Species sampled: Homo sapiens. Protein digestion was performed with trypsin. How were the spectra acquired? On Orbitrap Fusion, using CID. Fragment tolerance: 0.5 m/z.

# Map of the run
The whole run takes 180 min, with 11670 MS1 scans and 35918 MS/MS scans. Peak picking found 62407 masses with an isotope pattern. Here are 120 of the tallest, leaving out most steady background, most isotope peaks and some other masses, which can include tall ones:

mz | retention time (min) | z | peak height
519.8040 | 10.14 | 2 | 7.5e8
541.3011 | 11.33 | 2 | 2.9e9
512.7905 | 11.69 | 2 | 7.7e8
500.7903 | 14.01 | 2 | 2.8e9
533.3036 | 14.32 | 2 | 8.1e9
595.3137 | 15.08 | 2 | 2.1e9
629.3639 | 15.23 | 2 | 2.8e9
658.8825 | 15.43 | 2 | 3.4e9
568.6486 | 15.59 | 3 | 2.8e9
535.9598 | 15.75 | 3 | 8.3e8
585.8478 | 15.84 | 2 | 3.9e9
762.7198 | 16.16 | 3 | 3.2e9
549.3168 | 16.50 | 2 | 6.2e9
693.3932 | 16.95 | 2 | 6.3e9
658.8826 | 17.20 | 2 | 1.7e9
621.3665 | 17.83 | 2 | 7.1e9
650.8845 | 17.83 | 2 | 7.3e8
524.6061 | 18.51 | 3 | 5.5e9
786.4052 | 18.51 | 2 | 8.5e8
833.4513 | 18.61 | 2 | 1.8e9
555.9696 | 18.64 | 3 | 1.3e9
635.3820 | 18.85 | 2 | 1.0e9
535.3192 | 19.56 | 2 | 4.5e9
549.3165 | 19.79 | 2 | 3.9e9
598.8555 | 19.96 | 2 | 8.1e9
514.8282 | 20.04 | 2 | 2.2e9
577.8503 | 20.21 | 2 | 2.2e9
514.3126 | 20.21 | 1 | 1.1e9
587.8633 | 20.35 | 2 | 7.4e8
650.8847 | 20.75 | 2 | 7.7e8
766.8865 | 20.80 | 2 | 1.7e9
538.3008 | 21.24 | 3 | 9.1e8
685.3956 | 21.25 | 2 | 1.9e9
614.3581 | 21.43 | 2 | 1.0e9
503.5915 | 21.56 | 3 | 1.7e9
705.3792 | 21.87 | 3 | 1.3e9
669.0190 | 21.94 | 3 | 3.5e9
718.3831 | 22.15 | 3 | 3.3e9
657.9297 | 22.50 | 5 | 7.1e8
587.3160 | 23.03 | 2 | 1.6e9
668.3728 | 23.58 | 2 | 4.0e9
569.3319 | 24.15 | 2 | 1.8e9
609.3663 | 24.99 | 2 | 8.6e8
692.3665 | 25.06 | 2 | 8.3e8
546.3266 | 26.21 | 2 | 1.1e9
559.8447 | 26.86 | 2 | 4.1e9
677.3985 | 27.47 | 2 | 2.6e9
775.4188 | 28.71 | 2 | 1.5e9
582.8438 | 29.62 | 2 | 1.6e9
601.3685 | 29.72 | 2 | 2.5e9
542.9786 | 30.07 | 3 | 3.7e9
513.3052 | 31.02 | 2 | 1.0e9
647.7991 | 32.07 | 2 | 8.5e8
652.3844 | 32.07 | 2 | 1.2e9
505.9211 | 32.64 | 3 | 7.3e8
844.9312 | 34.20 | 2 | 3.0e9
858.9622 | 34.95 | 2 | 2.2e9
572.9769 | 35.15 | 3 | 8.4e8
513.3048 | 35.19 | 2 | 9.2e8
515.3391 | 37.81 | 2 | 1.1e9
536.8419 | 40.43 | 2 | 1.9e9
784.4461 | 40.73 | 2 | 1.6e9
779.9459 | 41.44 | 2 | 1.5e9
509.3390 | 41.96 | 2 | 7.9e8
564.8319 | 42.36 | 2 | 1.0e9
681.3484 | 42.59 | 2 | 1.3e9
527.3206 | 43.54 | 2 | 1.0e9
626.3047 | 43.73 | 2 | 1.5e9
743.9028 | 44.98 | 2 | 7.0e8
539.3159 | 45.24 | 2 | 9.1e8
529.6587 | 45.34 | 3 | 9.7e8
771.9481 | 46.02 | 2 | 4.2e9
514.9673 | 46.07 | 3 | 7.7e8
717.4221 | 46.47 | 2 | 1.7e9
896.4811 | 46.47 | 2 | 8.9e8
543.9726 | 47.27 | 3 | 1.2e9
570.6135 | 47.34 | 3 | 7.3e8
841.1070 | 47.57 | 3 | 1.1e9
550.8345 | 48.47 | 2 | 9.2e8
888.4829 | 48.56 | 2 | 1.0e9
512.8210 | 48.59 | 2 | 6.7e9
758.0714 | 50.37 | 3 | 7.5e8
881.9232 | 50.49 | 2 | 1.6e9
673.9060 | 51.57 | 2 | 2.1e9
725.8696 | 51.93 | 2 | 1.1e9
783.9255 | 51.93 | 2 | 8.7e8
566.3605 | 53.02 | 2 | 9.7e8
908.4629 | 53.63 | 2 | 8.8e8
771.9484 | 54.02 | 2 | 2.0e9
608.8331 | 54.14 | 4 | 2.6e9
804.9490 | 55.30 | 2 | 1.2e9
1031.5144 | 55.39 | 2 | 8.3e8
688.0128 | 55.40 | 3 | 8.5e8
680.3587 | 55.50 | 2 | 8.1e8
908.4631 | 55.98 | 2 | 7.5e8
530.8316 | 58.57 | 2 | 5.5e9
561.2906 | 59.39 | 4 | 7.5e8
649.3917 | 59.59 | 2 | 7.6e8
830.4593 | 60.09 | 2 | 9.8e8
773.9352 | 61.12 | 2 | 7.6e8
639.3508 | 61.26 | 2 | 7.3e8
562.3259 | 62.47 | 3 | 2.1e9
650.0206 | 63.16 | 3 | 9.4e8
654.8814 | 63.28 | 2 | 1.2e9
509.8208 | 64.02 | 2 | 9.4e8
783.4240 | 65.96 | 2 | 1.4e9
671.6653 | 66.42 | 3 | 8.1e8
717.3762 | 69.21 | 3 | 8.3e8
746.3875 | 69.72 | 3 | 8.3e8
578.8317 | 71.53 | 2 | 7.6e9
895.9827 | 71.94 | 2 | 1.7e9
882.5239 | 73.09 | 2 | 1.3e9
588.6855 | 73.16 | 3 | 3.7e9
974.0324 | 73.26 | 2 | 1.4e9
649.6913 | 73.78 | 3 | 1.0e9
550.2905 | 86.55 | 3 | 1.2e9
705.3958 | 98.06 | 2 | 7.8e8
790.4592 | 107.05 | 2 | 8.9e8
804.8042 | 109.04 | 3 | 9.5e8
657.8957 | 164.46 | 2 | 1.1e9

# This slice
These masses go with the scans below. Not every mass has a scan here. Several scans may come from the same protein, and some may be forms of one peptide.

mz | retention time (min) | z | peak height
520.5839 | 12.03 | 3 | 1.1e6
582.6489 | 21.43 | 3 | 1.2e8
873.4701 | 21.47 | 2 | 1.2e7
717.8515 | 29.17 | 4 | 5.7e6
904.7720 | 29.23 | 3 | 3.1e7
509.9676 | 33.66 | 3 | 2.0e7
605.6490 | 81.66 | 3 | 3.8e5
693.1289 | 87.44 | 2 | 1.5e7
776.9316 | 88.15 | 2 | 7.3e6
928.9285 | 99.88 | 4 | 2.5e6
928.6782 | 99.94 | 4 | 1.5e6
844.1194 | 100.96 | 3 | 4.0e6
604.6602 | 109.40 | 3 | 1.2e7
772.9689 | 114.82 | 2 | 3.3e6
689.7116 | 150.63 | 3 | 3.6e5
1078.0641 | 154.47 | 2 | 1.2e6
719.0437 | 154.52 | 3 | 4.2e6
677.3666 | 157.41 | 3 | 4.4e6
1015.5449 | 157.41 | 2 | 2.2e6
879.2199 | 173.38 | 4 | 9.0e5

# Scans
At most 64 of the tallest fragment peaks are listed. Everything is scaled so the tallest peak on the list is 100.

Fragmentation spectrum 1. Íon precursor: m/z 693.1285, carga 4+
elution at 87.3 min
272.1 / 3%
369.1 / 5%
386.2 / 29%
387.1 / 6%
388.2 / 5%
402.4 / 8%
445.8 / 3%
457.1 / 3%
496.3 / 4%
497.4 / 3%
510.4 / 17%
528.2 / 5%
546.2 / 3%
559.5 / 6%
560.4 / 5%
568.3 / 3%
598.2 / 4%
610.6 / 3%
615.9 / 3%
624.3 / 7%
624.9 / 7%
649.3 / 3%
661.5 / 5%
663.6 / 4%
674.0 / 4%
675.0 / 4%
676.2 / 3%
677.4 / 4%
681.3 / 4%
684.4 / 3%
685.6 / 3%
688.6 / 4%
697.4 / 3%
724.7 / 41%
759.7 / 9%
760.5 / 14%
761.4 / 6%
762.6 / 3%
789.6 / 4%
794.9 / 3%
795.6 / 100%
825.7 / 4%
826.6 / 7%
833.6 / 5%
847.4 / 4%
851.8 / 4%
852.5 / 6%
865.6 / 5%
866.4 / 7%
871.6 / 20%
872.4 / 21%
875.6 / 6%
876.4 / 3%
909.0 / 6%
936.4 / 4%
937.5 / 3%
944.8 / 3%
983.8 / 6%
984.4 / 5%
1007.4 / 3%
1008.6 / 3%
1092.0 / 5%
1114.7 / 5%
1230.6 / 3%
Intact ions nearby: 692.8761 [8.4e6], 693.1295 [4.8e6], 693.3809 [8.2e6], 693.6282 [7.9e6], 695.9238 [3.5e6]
Top hit: (+229.16)-K(+229.16)SESEVEEAAAIIAQRPDNPR isolated at M+1
Est. probability: 60%
Could also be: (+229.16)-K(+229.16)SESEVEEAAAIIAQ(+0.98)RPDNPR, probability 20%
From: Drebrin (DBN1, Q16643), if the peptide is right
Fragments explained for the leading candidate: 272.1 y2 +PR; 386.2 y3 +N; 598.2 y5 +PD; 661.5 y12++; 875.6 y16++; 402.4 b3++ +(+229.16)-K(+229.16)SE; 510.4 b5++ +SE; 759.7 b10++; 795.6 b11++ +A; 872.4 b4-H2O; 724.7 b9++ or b16+++; 387.1 y3 isotope

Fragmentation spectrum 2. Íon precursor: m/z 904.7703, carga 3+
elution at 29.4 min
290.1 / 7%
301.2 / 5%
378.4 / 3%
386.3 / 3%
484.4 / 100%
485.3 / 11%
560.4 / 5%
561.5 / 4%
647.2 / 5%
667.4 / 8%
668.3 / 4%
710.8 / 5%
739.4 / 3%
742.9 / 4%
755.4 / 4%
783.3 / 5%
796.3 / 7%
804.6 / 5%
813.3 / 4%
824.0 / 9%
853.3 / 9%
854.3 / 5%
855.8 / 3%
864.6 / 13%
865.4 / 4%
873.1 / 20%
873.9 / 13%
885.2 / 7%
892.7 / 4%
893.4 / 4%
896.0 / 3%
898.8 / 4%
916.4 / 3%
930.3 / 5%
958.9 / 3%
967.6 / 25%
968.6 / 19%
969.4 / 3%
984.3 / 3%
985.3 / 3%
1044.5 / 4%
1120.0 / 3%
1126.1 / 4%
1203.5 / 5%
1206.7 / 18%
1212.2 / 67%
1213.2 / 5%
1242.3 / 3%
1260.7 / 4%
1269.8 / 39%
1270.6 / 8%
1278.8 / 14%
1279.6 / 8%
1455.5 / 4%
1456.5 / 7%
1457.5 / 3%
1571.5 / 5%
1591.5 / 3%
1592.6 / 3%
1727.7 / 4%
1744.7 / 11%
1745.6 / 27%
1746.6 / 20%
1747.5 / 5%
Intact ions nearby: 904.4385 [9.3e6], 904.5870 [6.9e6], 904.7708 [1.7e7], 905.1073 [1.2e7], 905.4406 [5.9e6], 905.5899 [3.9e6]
Top hit: (+229.16)-APK(+229.16)PDGPGGGPGGSHMGGN(+0.98)YGDDR
Est. probability: 45%
Could also be: none in contention
From: RNA-binding protein FUS (FUS, P35637), if the peptide is right
Peaks accounted for: 290.1 y2 +DR; 985.3 y9; 710.8 y14++; 739.4 y15++ +G; 1591.5 y17 +GG; 1745.6 y19 +GP; 873.1 y19++; 1206.7 y23++; 301.2 b1 +(+229.16)-A; 755.4 b3 +PK(+229.16); 378.4 b3++; 967.6 b5 +PD; 484.4 b5++; 864.6 b15++; 1044.5 b19++; 1126.1 b20++ +Y; 1212.2 b22++ +GD; 1269.8 b23++ +D; 1260.7 b23-H2O++; 898.8 precursor-H2O+++; 968.6 b5 isotope; 1592.6 y17 isotope; 1746.6 y19 isotope

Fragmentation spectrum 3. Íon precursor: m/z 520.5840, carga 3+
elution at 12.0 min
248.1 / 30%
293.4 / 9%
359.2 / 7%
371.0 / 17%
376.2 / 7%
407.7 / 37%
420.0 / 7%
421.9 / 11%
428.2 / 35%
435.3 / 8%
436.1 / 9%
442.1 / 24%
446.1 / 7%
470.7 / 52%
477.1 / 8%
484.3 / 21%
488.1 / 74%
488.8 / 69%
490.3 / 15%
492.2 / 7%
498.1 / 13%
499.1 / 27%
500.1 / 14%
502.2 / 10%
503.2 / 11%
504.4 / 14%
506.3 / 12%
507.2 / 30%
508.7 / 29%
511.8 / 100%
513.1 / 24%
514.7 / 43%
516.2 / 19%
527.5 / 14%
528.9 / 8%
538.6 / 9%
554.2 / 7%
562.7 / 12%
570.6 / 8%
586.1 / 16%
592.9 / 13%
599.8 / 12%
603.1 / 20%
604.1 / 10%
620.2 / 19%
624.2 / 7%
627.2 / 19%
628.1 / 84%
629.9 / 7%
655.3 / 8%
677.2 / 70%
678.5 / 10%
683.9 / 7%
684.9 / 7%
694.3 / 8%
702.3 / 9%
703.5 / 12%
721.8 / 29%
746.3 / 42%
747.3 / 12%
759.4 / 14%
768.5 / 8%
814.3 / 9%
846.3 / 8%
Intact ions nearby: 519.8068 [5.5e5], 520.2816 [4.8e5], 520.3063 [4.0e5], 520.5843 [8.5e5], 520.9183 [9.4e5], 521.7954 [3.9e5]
Top hit: (+229.16)-AGNGGC(+57.02)HGLATC(+57.02)R
Est. probability: 99%
Could also be: none in contention
From: Stabilin-1 (STAB1, Q9NY15)
Peaks accounted for: 436.1 y3 +TC(+57.02)R; 507.2 y4 +A; 620.2 y5 +L; 677.2 y6 +G; 814.3 y7 +H; 407.7 y7++; 488.1 y8++ +C(+57.02); 516.2 y9++ +G; 586.1 b5; 746.3 b6 +C(+57.02); 442.1 b7++ +H; 470.7 b8++ +G; 527.5 b9++ +L; 562.7 b10++ +A; 514.7 precursor-H2O+++; 747.3 b6 isotope

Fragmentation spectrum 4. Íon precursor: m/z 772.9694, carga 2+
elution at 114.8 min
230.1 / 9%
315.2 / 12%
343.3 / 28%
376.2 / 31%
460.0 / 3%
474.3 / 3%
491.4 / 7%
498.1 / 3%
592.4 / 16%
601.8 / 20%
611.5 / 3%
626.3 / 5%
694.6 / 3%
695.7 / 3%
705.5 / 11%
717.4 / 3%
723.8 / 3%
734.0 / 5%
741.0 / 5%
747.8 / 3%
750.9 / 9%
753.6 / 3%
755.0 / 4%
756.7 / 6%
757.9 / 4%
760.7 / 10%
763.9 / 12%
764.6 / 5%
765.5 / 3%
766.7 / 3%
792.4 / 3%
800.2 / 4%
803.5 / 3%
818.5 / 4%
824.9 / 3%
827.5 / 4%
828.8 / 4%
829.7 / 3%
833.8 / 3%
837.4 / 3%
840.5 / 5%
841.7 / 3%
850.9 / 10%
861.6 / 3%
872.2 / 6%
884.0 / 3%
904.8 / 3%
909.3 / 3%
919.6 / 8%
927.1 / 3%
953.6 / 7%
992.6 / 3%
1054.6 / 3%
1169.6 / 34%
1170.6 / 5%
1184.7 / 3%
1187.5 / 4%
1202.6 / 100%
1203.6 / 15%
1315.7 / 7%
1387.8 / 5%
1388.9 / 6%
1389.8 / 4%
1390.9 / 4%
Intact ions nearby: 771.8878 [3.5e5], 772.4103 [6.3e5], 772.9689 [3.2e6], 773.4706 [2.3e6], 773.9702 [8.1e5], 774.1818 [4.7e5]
Top hit: (+229.16)-LPGETLITDK(+229.16)
Est. probability: 99%
Could also be: none in contention
From: Myotubularin (MTM1, Q13496)
Peaks accounted for: 376.2 y1 +K(+229.16); 491.4 y2 +D; 592.4 y3 +T; 705.5 y4 +I; 818.5 y5 +L; 919.6 y6 +T; 1202.6 y9 +PGE; 601.8 y9++; 343.3 b1 +(+229.16)-L; 626.3 b4 +PGE; 840.5 b6 +TL; 953.6 b7 +I; 1054.6 b8 +T; 1169.6 b9 +D; 474.3 y2-NH3; 1184.7 y9-H2O; 315.2 a1; 763.9 precursor-H2O++; 1170.6 b9 isotope; 1203.6 y9 isotope

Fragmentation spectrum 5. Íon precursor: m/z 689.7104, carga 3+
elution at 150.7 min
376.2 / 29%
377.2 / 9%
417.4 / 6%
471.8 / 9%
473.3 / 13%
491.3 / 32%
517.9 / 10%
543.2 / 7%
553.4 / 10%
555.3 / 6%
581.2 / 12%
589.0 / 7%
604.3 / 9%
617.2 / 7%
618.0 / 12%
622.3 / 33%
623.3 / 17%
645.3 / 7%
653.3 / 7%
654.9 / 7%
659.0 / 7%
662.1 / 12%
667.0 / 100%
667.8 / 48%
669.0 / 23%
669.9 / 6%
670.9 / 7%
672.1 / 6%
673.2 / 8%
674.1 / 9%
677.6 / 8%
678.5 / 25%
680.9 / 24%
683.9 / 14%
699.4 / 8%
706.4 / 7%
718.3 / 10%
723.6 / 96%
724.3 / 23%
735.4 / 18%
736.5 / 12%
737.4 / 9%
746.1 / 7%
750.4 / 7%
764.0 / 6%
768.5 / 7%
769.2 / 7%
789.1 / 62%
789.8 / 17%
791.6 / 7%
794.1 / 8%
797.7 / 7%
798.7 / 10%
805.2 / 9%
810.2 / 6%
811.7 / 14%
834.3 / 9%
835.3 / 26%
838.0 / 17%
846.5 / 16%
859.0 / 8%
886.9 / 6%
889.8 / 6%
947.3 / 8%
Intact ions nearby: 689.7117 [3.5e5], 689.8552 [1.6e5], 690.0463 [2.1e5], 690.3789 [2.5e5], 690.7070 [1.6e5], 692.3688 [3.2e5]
Top hit: (+229.16)-YEVDQQIQVLMDK(+229.16)
Est. probability: 99%
Could also be: none in contention
From: Apolipoprotein B-100 (APOB, P04114)
Peaks accounted for: 376.2 y1 +K(+229.16); 491.3 y2 +D; 622.3 y3 +M; 735.4 y4 +L; 834.3 y5 +V; 724.3 y10++; 838.0 y12++ +EV; 553.4 b7++; 723.6 b10++ +QVL; 789.1 b11++ +M; 604.3 y3-H2O or b3-NH3; 718.3 b4-H2O or y4-NH3; 846.5 b12++ or b5-H2O; 683.9 precursor-H2O+++; 377.2 y1 isotope; 623.3 y3 isotope

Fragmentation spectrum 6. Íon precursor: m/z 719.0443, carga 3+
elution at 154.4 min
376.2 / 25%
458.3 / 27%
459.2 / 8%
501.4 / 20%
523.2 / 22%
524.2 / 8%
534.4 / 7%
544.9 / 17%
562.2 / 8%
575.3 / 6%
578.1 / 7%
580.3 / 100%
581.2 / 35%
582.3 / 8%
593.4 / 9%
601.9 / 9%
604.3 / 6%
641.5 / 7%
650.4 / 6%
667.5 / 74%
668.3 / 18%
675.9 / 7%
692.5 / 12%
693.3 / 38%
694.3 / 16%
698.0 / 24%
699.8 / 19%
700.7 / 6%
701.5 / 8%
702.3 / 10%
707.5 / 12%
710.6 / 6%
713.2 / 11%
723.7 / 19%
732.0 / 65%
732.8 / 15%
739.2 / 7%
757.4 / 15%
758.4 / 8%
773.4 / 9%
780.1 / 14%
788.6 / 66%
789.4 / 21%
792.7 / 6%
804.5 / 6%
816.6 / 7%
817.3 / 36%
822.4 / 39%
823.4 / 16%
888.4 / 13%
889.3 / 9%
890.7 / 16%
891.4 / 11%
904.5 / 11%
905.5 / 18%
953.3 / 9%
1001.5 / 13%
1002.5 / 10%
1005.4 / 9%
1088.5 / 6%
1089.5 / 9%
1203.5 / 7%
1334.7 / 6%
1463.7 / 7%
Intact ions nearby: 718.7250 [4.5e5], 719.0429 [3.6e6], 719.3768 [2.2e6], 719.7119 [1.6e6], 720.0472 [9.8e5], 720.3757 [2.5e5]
Top hit: (+229.16)-EVPFADLSNMEIGM(+15.99)K(+229.16)
Est. probability: 99%
Could also be: none in contention
From: Scaffold protein ILK (ILK, Q13418)
Peaks accounted for: 376.2 y1 +K(+229.16); 523.2 y2 +M(+15.99); 580.3 y3 +G; 693.3 y4 +I; 822.4 y5 +E; 953.3 y6 +M; 534.4 y7++ +N; 458.3 b2 +(+229.16)-EV; 702.3 b4 +PF; 773.4 b5 +A; 888.4 b6 +D; 1001.5 b7 +L; 501.4 b7++; 1088.5 b8 +S; 544.9 b8++; 601.9 b9++ +N; 667.5 b10++ +M; 732.0 b11++ +E; 788.6 b12++ +I; 817.3 b13++ +G; 562.2 y3-H2O; 804.5 y5-H2O; 713.2 precursor-H2O+++; 459.2 b2 isotope; 524.2 y2 isotope; 581.2 y3 isotope; 694.3 y4 isotope; 823.4 y5 isotope; 889.3 b6 isotope; 1002.5 b7 isotope

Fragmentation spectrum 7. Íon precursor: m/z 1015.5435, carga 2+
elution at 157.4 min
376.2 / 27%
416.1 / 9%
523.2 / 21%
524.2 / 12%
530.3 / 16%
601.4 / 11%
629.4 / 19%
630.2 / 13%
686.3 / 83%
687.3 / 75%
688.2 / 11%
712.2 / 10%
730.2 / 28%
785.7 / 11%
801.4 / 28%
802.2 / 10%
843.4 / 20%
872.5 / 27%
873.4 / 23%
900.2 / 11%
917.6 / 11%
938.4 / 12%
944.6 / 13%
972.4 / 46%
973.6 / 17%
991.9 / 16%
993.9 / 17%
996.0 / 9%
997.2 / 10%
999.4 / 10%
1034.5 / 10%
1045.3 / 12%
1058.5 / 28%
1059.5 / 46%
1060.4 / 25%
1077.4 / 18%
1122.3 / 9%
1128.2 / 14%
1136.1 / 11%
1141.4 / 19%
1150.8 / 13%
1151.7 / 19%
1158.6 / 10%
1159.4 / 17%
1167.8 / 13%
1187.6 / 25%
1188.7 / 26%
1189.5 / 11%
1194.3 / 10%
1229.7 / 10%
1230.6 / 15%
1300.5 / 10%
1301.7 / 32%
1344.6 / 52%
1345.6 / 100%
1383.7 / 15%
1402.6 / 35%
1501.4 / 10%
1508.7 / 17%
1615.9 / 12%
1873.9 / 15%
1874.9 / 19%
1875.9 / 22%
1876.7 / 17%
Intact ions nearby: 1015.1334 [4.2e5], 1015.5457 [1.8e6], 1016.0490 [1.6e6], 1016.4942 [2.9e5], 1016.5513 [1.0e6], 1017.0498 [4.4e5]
Top hit: (+229.16)-GENVTIESVADYFK(+229.16)
Est. probability: 99%
Could also be: none in contention
From: RNA-binding protein FUS (FUS, P35637)
Peaks accounted for: 376.2 y1 +K(+229.16); 523.2 y2 +F; 686.3 y3 +Y; 801.4 y4 +D; 872.5 y5 +A; 1058.5 y7 +SV; 1187.6 y8 +E; 1300.5 y9 +I; 416.1 b2 +(+229.16)-GE; 530.3 b3 +N; 629.4 b4 +V; 730.2 b5 +T; 843.4 b6 +I; 972.4 b7 +E; 1059.5 b8 +S; 1158.6 b9 +V; 1229.7 b10 +A; 1344.6 b11 +D; 1383.7 y10-H2O; 712.2 b5-H2O; 1141.4 b9-NH3; 601.4 a4; 802.2 y4 isotope; 973.6 b7 isotope; 1060.4 b8 isotope

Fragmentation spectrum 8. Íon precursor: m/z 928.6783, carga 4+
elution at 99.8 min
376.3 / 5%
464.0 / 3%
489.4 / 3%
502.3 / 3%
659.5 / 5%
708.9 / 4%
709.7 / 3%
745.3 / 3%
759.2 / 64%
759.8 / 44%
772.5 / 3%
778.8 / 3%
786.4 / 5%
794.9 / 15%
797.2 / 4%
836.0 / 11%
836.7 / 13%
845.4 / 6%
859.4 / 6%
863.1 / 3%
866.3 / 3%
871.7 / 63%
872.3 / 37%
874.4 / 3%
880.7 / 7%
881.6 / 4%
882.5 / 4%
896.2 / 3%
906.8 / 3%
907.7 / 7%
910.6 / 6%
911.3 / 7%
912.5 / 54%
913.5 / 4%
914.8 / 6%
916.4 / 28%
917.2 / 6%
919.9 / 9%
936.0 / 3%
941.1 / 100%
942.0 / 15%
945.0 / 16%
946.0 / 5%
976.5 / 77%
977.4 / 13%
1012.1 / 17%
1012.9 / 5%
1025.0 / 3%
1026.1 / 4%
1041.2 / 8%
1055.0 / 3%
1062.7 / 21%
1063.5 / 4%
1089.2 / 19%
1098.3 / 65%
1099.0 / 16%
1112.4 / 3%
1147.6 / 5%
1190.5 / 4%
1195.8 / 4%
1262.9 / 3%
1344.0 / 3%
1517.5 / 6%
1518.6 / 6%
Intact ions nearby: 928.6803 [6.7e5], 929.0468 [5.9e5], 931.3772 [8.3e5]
Top hit: (+229.16)-GSQFGC(+57.02)C(+57.02)YDNVATAAGPLGEGC(+57.02)VGQPSHAYPVR
Est. probability: 90%
Could also be: none in contention
From: Papilin (PAPLN, O95428)
Peaks accounted for: 912.5 y17++; 941.1 y18++ +G; 976.5 y19++ +A; 1012.1 y20++ +A; 1062.7 y21++ +T; 1098.3 y22++ +A; 1147.6 y23++ +V; 502.3 b3 +(+229.16)-GSQ; 866.3 b6 +FGC(+57.02); 1517.5 b11; 759.2 b11++; 794.9 b12++ +A; 916.4 b15++ +TAA; 945.0 b16++ +G; 1089.2 y22-H2O++; 836.0 y25-H2O+++; 1518.6 b11 isotope

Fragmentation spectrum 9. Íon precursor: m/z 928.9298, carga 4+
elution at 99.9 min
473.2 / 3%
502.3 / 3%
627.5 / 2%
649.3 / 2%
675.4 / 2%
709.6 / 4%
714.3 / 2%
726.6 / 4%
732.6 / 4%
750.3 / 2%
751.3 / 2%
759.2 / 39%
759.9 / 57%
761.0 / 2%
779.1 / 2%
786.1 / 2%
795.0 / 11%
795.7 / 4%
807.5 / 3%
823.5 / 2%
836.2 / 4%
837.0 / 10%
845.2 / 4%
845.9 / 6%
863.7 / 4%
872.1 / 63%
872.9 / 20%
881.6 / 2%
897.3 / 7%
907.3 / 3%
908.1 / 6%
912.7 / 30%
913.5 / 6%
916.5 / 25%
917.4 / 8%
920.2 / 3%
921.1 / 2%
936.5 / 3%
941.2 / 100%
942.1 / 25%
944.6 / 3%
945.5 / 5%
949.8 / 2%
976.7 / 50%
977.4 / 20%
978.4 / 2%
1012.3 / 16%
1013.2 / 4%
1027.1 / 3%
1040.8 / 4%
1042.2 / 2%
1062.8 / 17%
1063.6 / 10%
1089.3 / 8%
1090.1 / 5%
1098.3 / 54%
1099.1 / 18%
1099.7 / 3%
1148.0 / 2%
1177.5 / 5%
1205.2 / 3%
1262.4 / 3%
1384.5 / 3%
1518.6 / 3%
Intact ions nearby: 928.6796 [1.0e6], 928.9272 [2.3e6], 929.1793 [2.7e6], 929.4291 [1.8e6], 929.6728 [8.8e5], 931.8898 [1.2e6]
Top hit: (+229.16)-GSQFGC(+57.02)C(+57.02)YDN(+0.98)VATAAGPLGEGC(+57.02)VGQPSHAYPVR
Est. probability: 30%
Could also be: (+229.16)-GSQFGC(+57.02)C(+57.02)YDNVATAAGPLGEGC(+57.02)VGQPSHAYPVR isolated at M+1, probability 10%
From: Papilin (PAPLN, O95428), if the peptide is right
Fragments explained for the leading candidate: 912.7 y17++; 941.2 y18++ +G; 976.7 y19++ +A; 1012.3 y20++ +A; 1062.8 y21++ +T; 1098.3 y22++ +A; 1205.2 y24++ +N(+0.98)V; 502.3 b3 +(+229.16)-GSQ; 649.3 b4 +F; 1518.6 b11; 945.5 b16++

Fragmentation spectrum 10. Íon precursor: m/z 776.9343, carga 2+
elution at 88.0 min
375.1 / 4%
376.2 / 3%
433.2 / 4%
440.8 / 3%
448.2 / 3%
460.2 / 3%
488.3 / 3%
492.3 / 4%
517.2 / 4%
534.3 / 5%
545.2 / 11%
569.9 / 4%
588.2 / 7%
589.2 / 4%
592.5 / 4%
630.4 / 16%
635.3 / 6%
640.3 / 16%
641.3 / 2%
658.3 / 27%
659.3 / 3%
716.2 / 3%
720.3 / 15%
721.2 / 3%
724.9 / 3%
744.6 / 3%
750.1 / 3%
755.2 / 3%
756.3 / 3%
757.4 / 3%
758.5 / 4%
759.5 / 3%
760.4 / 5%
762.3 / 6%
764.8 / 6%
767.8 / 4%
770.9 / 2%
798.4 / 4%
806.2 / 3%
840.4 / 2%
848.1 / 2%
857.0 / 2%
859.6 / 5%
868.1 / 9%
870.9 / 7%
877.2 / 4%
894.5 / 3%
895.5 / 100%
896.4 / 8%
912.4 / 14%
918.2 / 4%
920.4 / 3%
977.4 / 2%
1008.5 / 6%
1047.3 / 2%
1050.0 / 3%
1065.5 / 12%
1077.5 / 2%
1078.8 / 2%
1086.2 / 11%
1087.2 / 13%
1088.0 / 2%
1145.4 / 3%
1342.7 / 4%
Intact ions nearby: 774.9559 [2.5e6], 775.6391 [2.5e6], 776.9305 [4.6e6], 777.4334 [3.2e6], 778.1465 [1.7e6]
Top hit: LPGGYGLPYTTGK(+229.16)
Est. probability: 99%
Could also be: none in contention
From: Isoform 1 of Elastin (ELN, P15502-1) (or a close relative)
Peaks accounted for: 376.2 y1 +K(+229.16); 433.2 y2 +G; 534.3 y3 +T; 635.3 y4 +T; 798.4 y5 +Y; 895.5 y6 +P; 448.2 y6++; 1008.5 y7 +L; 1065.5 y8 +G; 1342.7 y11 +GGY; 720.3 y12++ +P; 488.3 b5; 545.2 b6 +G; 658.3 b7 +L; 640.3 b7-H2O; 460.2 a5; 630.4 a7; 641.3 b7-H2O isotope; 659.3 b7 isotope; 896.4 y6 isotope

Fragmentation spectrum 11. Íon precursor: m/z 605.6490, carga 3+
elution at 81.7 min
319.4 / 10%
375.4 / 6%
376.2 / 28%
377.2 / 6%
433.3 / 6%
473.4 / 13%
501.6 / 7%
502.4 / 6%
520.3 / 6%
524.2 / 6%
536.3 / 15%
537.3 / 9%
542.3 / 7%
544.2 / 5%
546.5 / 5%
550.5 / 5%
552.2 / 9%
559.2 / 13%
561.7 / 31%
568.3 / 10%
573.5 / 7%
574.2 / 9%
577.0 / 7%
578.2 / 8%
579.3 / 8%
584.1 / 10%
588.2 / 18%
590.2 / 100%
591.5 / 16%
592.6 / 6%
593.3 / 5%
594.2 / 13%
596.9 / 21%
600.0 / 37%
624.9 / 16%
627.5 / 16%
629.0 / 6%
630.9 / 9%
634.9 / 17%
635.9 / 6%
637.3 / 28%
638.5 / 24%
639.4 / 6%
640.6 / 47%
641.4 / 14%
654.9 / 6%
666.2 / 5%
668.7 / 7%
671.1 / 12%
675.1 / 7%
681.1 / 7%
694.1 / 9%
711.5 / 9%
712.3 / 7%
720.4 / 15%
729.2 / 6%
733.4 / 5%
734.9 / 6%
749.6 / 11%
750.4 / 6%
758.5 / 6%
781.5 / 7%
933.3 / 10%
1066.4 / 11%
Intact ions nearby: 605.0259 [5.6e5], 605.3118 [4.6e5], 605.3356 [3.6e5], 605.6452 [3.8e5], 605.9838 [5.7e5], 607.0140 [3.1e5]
Top hit: (+229.16)-GENSYGLDITC(+57.02)K(+229.16)
Est. probability: 70%
Could also be: none in contention
From: Myotubularin (MTM1, Q13496), if the peptide is right
Peaks accounted for: 376.2 y1 +K(+229.16); 536.3 y2 +C(+57.02); 637.3 y3 +T; 319.4 y3++; 433.3 y5++ +DI; 590.2 b9++; 640.6 b10++ +T; 720.4 b11++ +C(+57.02); 733.4 y4-NH3; 711.5 b11-H2O++; 377.2 y1 isotope

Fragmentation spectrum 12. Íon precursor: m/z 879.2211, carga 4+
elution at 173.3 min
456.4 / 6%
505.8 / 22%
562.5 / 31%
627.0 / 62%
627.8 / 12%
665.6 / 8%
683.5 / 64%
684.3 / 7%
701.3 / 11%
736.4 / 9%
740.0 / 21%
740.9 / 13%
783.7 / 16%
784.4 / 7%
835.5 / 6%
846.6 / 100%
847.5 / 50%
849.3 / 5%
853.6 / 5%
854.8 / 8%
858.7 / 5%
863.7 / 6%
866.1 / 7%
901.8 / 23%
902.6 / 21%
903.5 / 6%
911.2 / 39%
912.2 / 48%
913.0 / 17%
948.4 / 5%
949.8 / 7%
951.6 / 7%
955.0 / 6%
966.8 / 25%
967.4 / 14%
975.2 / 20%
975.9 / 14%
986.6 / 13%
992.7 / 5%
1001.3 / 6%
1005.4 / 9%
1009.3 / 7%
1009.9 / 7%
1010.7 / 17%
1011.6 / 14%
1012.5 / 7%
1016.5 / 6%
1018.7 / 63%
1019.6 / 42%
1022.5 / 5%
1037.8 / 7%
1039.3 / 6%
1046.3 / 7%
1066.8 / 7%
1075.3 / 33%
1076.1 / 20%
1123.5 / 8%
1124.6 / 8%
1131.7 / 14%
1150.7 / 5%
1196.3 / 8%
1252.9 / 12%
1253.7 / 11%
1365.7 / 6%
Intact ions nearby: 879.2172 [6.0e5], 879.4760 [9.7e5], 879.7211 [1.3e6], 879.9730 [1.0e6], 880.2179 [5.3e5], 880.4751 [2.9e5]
Top hit: (+229.16)-GPTSEPLVIELISQEPNPGVHYEYHLPLR
Est. probability: 90%
Could also be: none in contention
From: Papilin (PAPLN, O95428)
Peaks accounted for: 846.6 y14++; 911.2 y15++ +E; 975.2 y16++ +Q; 1018.7 y17++ +S; 1075.3 y18++ +I; 1131.7 y19++ +L; 1196.3 y20++ +E; 701.3 b5; 505.8 b8++ +PLV; 1123.5 b9 +I; 562.5 b9++; 627.0 b10++ +E; 740.0 b12++ +LI; 783.7 b13++ +S; 912.2 b15++ +QE; 992.7 b8-H2O; 951.6 b16-H2O++; 683.5 b11++ or b5-H2O; 1010.7 b8 or y26+++; 1252.9 y21++ or b10

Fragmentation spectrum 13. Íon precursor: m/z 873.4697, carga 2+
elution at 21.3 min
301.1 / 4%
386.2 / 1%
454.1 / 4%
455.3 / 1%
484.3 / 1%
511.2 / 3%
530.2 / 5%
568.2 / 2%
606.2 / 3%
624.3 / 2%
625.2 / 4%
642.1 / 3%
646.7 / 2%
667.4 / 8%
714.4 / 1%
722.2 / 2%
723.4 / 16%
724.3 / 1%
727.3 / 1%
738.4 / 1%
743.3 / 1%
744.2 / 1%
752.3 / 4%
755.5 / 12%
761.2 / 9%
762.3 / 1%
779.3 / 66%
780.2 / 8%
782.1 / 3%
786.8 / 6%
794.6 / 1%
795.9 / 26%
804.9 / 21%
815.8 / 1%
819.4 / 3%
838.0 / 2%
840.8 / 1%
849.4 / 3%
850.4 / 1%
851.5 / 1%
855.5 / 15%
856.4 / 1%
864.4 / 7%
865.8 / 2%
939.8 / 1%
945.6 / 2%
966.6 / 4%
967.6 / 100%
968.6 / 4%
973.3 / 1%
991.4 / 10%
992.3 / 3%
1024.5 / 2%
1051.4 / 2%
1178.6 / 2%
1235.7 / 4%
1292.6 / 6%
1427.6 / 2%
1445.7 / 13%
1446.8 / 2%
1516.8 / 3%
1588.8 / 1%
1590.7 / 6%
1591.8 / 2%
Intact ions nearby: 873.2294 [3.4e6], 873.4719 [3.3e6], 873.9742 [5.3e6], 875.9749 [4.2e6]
Top hit: (+229.16)-APK(+229.16)PDGPGGGPGGSH
Est. probability: 99%
Could also be: none in contention
From: RNA-binding protein FUS (FUS, P35637)
Peaks accounted for: 454.1 y5; 511.2 y6 +G; 568.2 y7 +G; 625.2 y8 +G; 779.3 y10 +GP; 991.4 y12 +PD; 1445.7 y14 +PK(+229.16); 723.4 y14++; 301.1 b1 +(+229.16)-A; 755.5 b3 +PK(+229.16); 967.6 b5 +PD; 1178.6 b8 +GPG; 1235.7 b9 +G; 1292.6 b10 +G; 752.3 b13++ +PGG; 1590.7 b14 +S; 795.9 b14++; 761.2 y10-H2O; 738.4 b3-NH3; 864.4 precursor-H2O++; 455.3 y5 isotope; 762.3 y10-H2O isotope; 780.2 y10 isotope; 968.6 b5 isotope; 992.3 y12 isotope; 1591.8 b14 isotope

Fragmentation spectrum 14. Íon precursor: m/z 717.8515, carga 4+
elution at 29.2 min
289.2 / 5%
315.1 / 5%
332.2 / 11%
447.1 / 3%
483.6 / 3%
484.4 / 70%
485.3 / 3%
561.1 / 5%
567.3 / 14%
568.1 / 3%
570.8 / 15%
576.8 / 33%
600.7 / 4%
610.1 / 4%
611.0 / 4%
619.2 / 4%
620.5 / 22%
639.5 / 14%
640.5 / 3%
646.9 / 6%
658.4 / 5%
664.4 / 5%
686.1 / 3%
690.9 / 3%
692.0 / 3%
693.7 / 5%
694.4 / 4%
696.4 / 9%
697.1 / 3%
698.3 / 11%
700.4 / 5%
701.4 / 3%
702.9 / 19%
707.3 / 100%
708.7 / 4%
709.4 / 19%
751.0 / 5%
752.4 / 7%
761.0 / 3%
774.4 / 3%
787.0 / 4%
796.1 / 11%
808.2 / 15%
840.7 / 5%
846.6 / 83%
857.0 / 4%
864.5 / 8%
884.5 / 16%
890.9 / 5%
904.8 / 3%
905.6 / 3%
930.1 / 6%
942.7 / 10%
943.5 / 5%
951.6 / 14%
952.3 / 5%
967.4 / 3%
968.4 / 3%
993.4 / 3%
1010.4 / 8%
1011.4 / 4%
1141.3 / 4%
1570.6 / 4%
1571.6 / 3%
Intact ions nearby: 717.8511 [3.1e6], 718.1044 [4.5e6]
Top hit: (+229.16)-APK(+229.16)PDGPGGGPGGSHMGGNYGDDR(+0.98)R
Est. probability: 85%
Could also be: (+229.16)-APK(+229.16)PDGPGGGPGGSHMGGNYGDDRR(+0.98), probability 5%
The site of the modification is ambiguous.
From: RNA-binding protein FUS (FUS, P35637)
Fragments explained for the leading candidate: 332.2 y2 +R(+0.98)R; 447.1 y3 +D; 619.2 y5 +GD; 1010.4 y9; 1141.3 y10 +M; 951.6 y20++; 484.4 b5++; 646.9 b10++; 752.4 b13++ +PGG; 796.1 b14++ +S; 864.5 b15++ +H; 576.8 b15+++; 930.1 b16++ +M; 620.5 b16+++; 639.5 b17+++ +G; 696.4 b19+++ +GN; 315.1 y2-NH3; 993.4 y9-NH3; 702.9 y13-H2O++; 942.7 y20-H2O++; 808.2 b22+++ or y16-H2O++; 1011.4 y9 isotope

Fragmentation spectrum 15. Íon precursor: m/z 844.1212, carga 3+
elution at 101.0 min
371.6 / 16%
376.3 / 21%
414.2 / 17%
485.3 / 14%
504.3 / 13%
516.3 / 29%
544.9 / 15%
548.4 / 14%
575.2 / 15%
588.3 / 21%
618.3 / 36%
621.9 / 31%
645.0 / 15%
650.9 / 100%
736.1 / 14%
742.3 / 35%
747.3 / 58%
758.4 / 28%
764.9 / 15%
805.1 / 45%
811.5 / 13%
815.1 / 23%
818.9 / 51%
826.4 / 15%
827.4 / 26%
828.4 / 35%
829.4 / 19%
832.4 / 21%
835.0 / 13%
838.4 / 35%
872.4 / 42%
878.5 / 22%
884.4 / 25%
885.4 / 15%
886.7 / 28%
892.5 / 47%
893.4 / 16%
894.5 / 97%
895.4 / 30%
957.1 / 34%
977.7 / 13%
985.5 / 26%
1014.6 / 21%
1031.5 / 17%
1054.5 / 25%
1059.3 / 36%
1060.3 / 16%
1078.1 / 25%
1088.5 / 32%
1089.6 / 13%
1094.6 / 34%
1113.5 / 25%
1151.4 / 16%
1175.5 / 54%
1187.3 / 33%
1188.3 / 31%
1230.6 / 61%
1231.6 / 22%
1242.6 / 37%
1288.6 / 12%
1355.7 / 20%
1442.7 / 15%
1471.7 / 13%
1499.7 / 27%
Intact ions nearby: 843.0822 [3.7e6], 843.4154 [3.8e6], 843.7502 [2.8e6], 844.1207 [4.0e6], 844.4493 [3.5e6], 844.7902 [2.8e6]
Top hit: (+229.16)-LAASGEGGLQELSGHFENQK(+229.16)
Est. probability: 90%
Could also be: none in contention
From: Drebrin (DBN1, Q16643)
Peaks accounted for: 376.3 y1 +K(+229.16); 504.3 y2 +Q; 618.3 y3 +N; 747.3 y4 +E; 894.5 y5 +F; 1031.5 y6 +H; 1088.5 y7 +G; 544.9 y7++; 1175.5 y8 +S; 588.3 y8++; 1288.6 y9 +L; 645.0 y9++; 1059.3 y18++; 1094.6 y19++ +A; 414.2 b2 +(+229.16)-LA; 485.3 b3 +A; 758.4 b6 +SGE; 872.4 b8 +GG; 985.5 b9 +L; 1113.5 b10 +Q; 1242.6 b11 +E; 621.9 b11++; 1355.7 b12 +L; 1442.7 b13 +S; 1499.7 b14 +G; 818.9 b15++ +H; 892.5 b16++ +F; 957.1 b17++ +E; 1078.1 b19++ +NQ; 548.4 b10-H2O++; 516.3 y6++ or y11+++; 838.4 precursor-H2O+++; 895.4 y5 isotope; 1089.6 y7 isotope

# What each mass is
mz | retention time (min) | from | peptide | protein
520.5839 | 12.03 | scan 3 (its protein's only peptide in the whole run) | (+229.16)-AGNGGC(+57.02)HGLATC(+57.02)R | STAB1 (rests on one peptide)
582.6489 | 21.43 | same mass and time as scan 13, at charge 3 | (+229.16)-APK(+229.16)PDGPGGGPGGSH | FUS
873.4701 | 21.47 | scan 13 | (+229.16)-APK(+229.16)PDGPGGGPGGSH | FUS
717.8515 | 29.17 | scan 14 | (+229.16)-APK(+229.16)PDGPGGGPGGSHMGGNYGDDR(+0.98)R (site uncertain) | FUS
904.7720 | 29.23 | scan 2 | (+229.16)-APK(+229.16)PDGPGGGPGGSHMGGN(+0.98)YGDDR (only a guess) | FUS, if the peptide is right
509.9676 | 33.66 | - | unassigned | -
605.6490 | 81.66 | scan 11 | (+229.16)-GENSYGLDITC(+57.02)K(+229.16) (uncertain) | MTM1, if the peptide is right
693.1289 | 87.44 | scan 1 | (+229.16)-K(+229.16)SESEVEEAAAIIAQRPDNPR isolated at M+1 (uncertain) | DBN1, if the peptide is right
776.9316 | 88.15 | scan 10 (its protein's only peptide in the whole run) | LPGGYGLPYTTGK(+229.16) | ELN (or a close relative) (rests on one peptide)
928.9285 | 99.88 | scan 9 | (+229.16)-GSQFGC(+57.02)C(+57.02)YDN(+0.98)VATAAGPLGEGC(+57.02)VGQPSHAYPVR (only a guess) | PAPLN, if the peptide is right
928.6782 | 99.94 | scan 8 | (+229.16)-GSQFGC(+57.02)C(+57.02)YDNVATAAGPLGEGC(+57.02)VGQPSHAYPVR | PAPLN
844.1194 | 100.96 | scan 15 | (+229.16)-LAASGEGGLQELSGHFENQK(+229.16) | DBN1
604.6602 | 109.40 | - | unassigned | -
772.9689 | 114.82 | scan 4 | (+229.16)-LPGETLITDK(+229.16) | MTM1
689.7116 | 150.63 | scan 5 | (+229.16)-YEVDQQIQVLMDK(+229.16) | APOB
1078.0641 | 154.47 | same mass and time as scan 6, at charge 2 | (+229.16)-EVPFADLSNMEIGM(+15.99)K(+229.16) | ILK
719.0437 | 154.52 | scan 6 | (+229.16)-EVPFADLSNMEIGM(+15.99)K(+229.16) | ILK
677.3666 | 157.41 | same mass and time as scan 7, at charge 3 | (+229.16)-GENVTIESVADYFK(+229.16) | FUS
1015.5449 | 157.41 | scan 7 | (+229.16)-GENVTIESVADYFK(+229.16) | FUS
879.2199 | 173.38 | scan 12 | (+229.16)-GPTSEPLVIELISQEPNPGVHYEYHLPLR | PAPLN

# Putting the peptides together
- Scans 7, 13 and 14: 3 peptides of RNA-binding protein FUS (FUS, P35637). These scans cover residues 293-306 and 449-473 of its 526 residues. Scan 2 may belong here too.
- Scans 8 and 12: 2 peptides of Papilin (PAPLN, O95428). These scans cover residues 272-300 and 721-753 of its 1278 residues. Scan 9 may belong here too.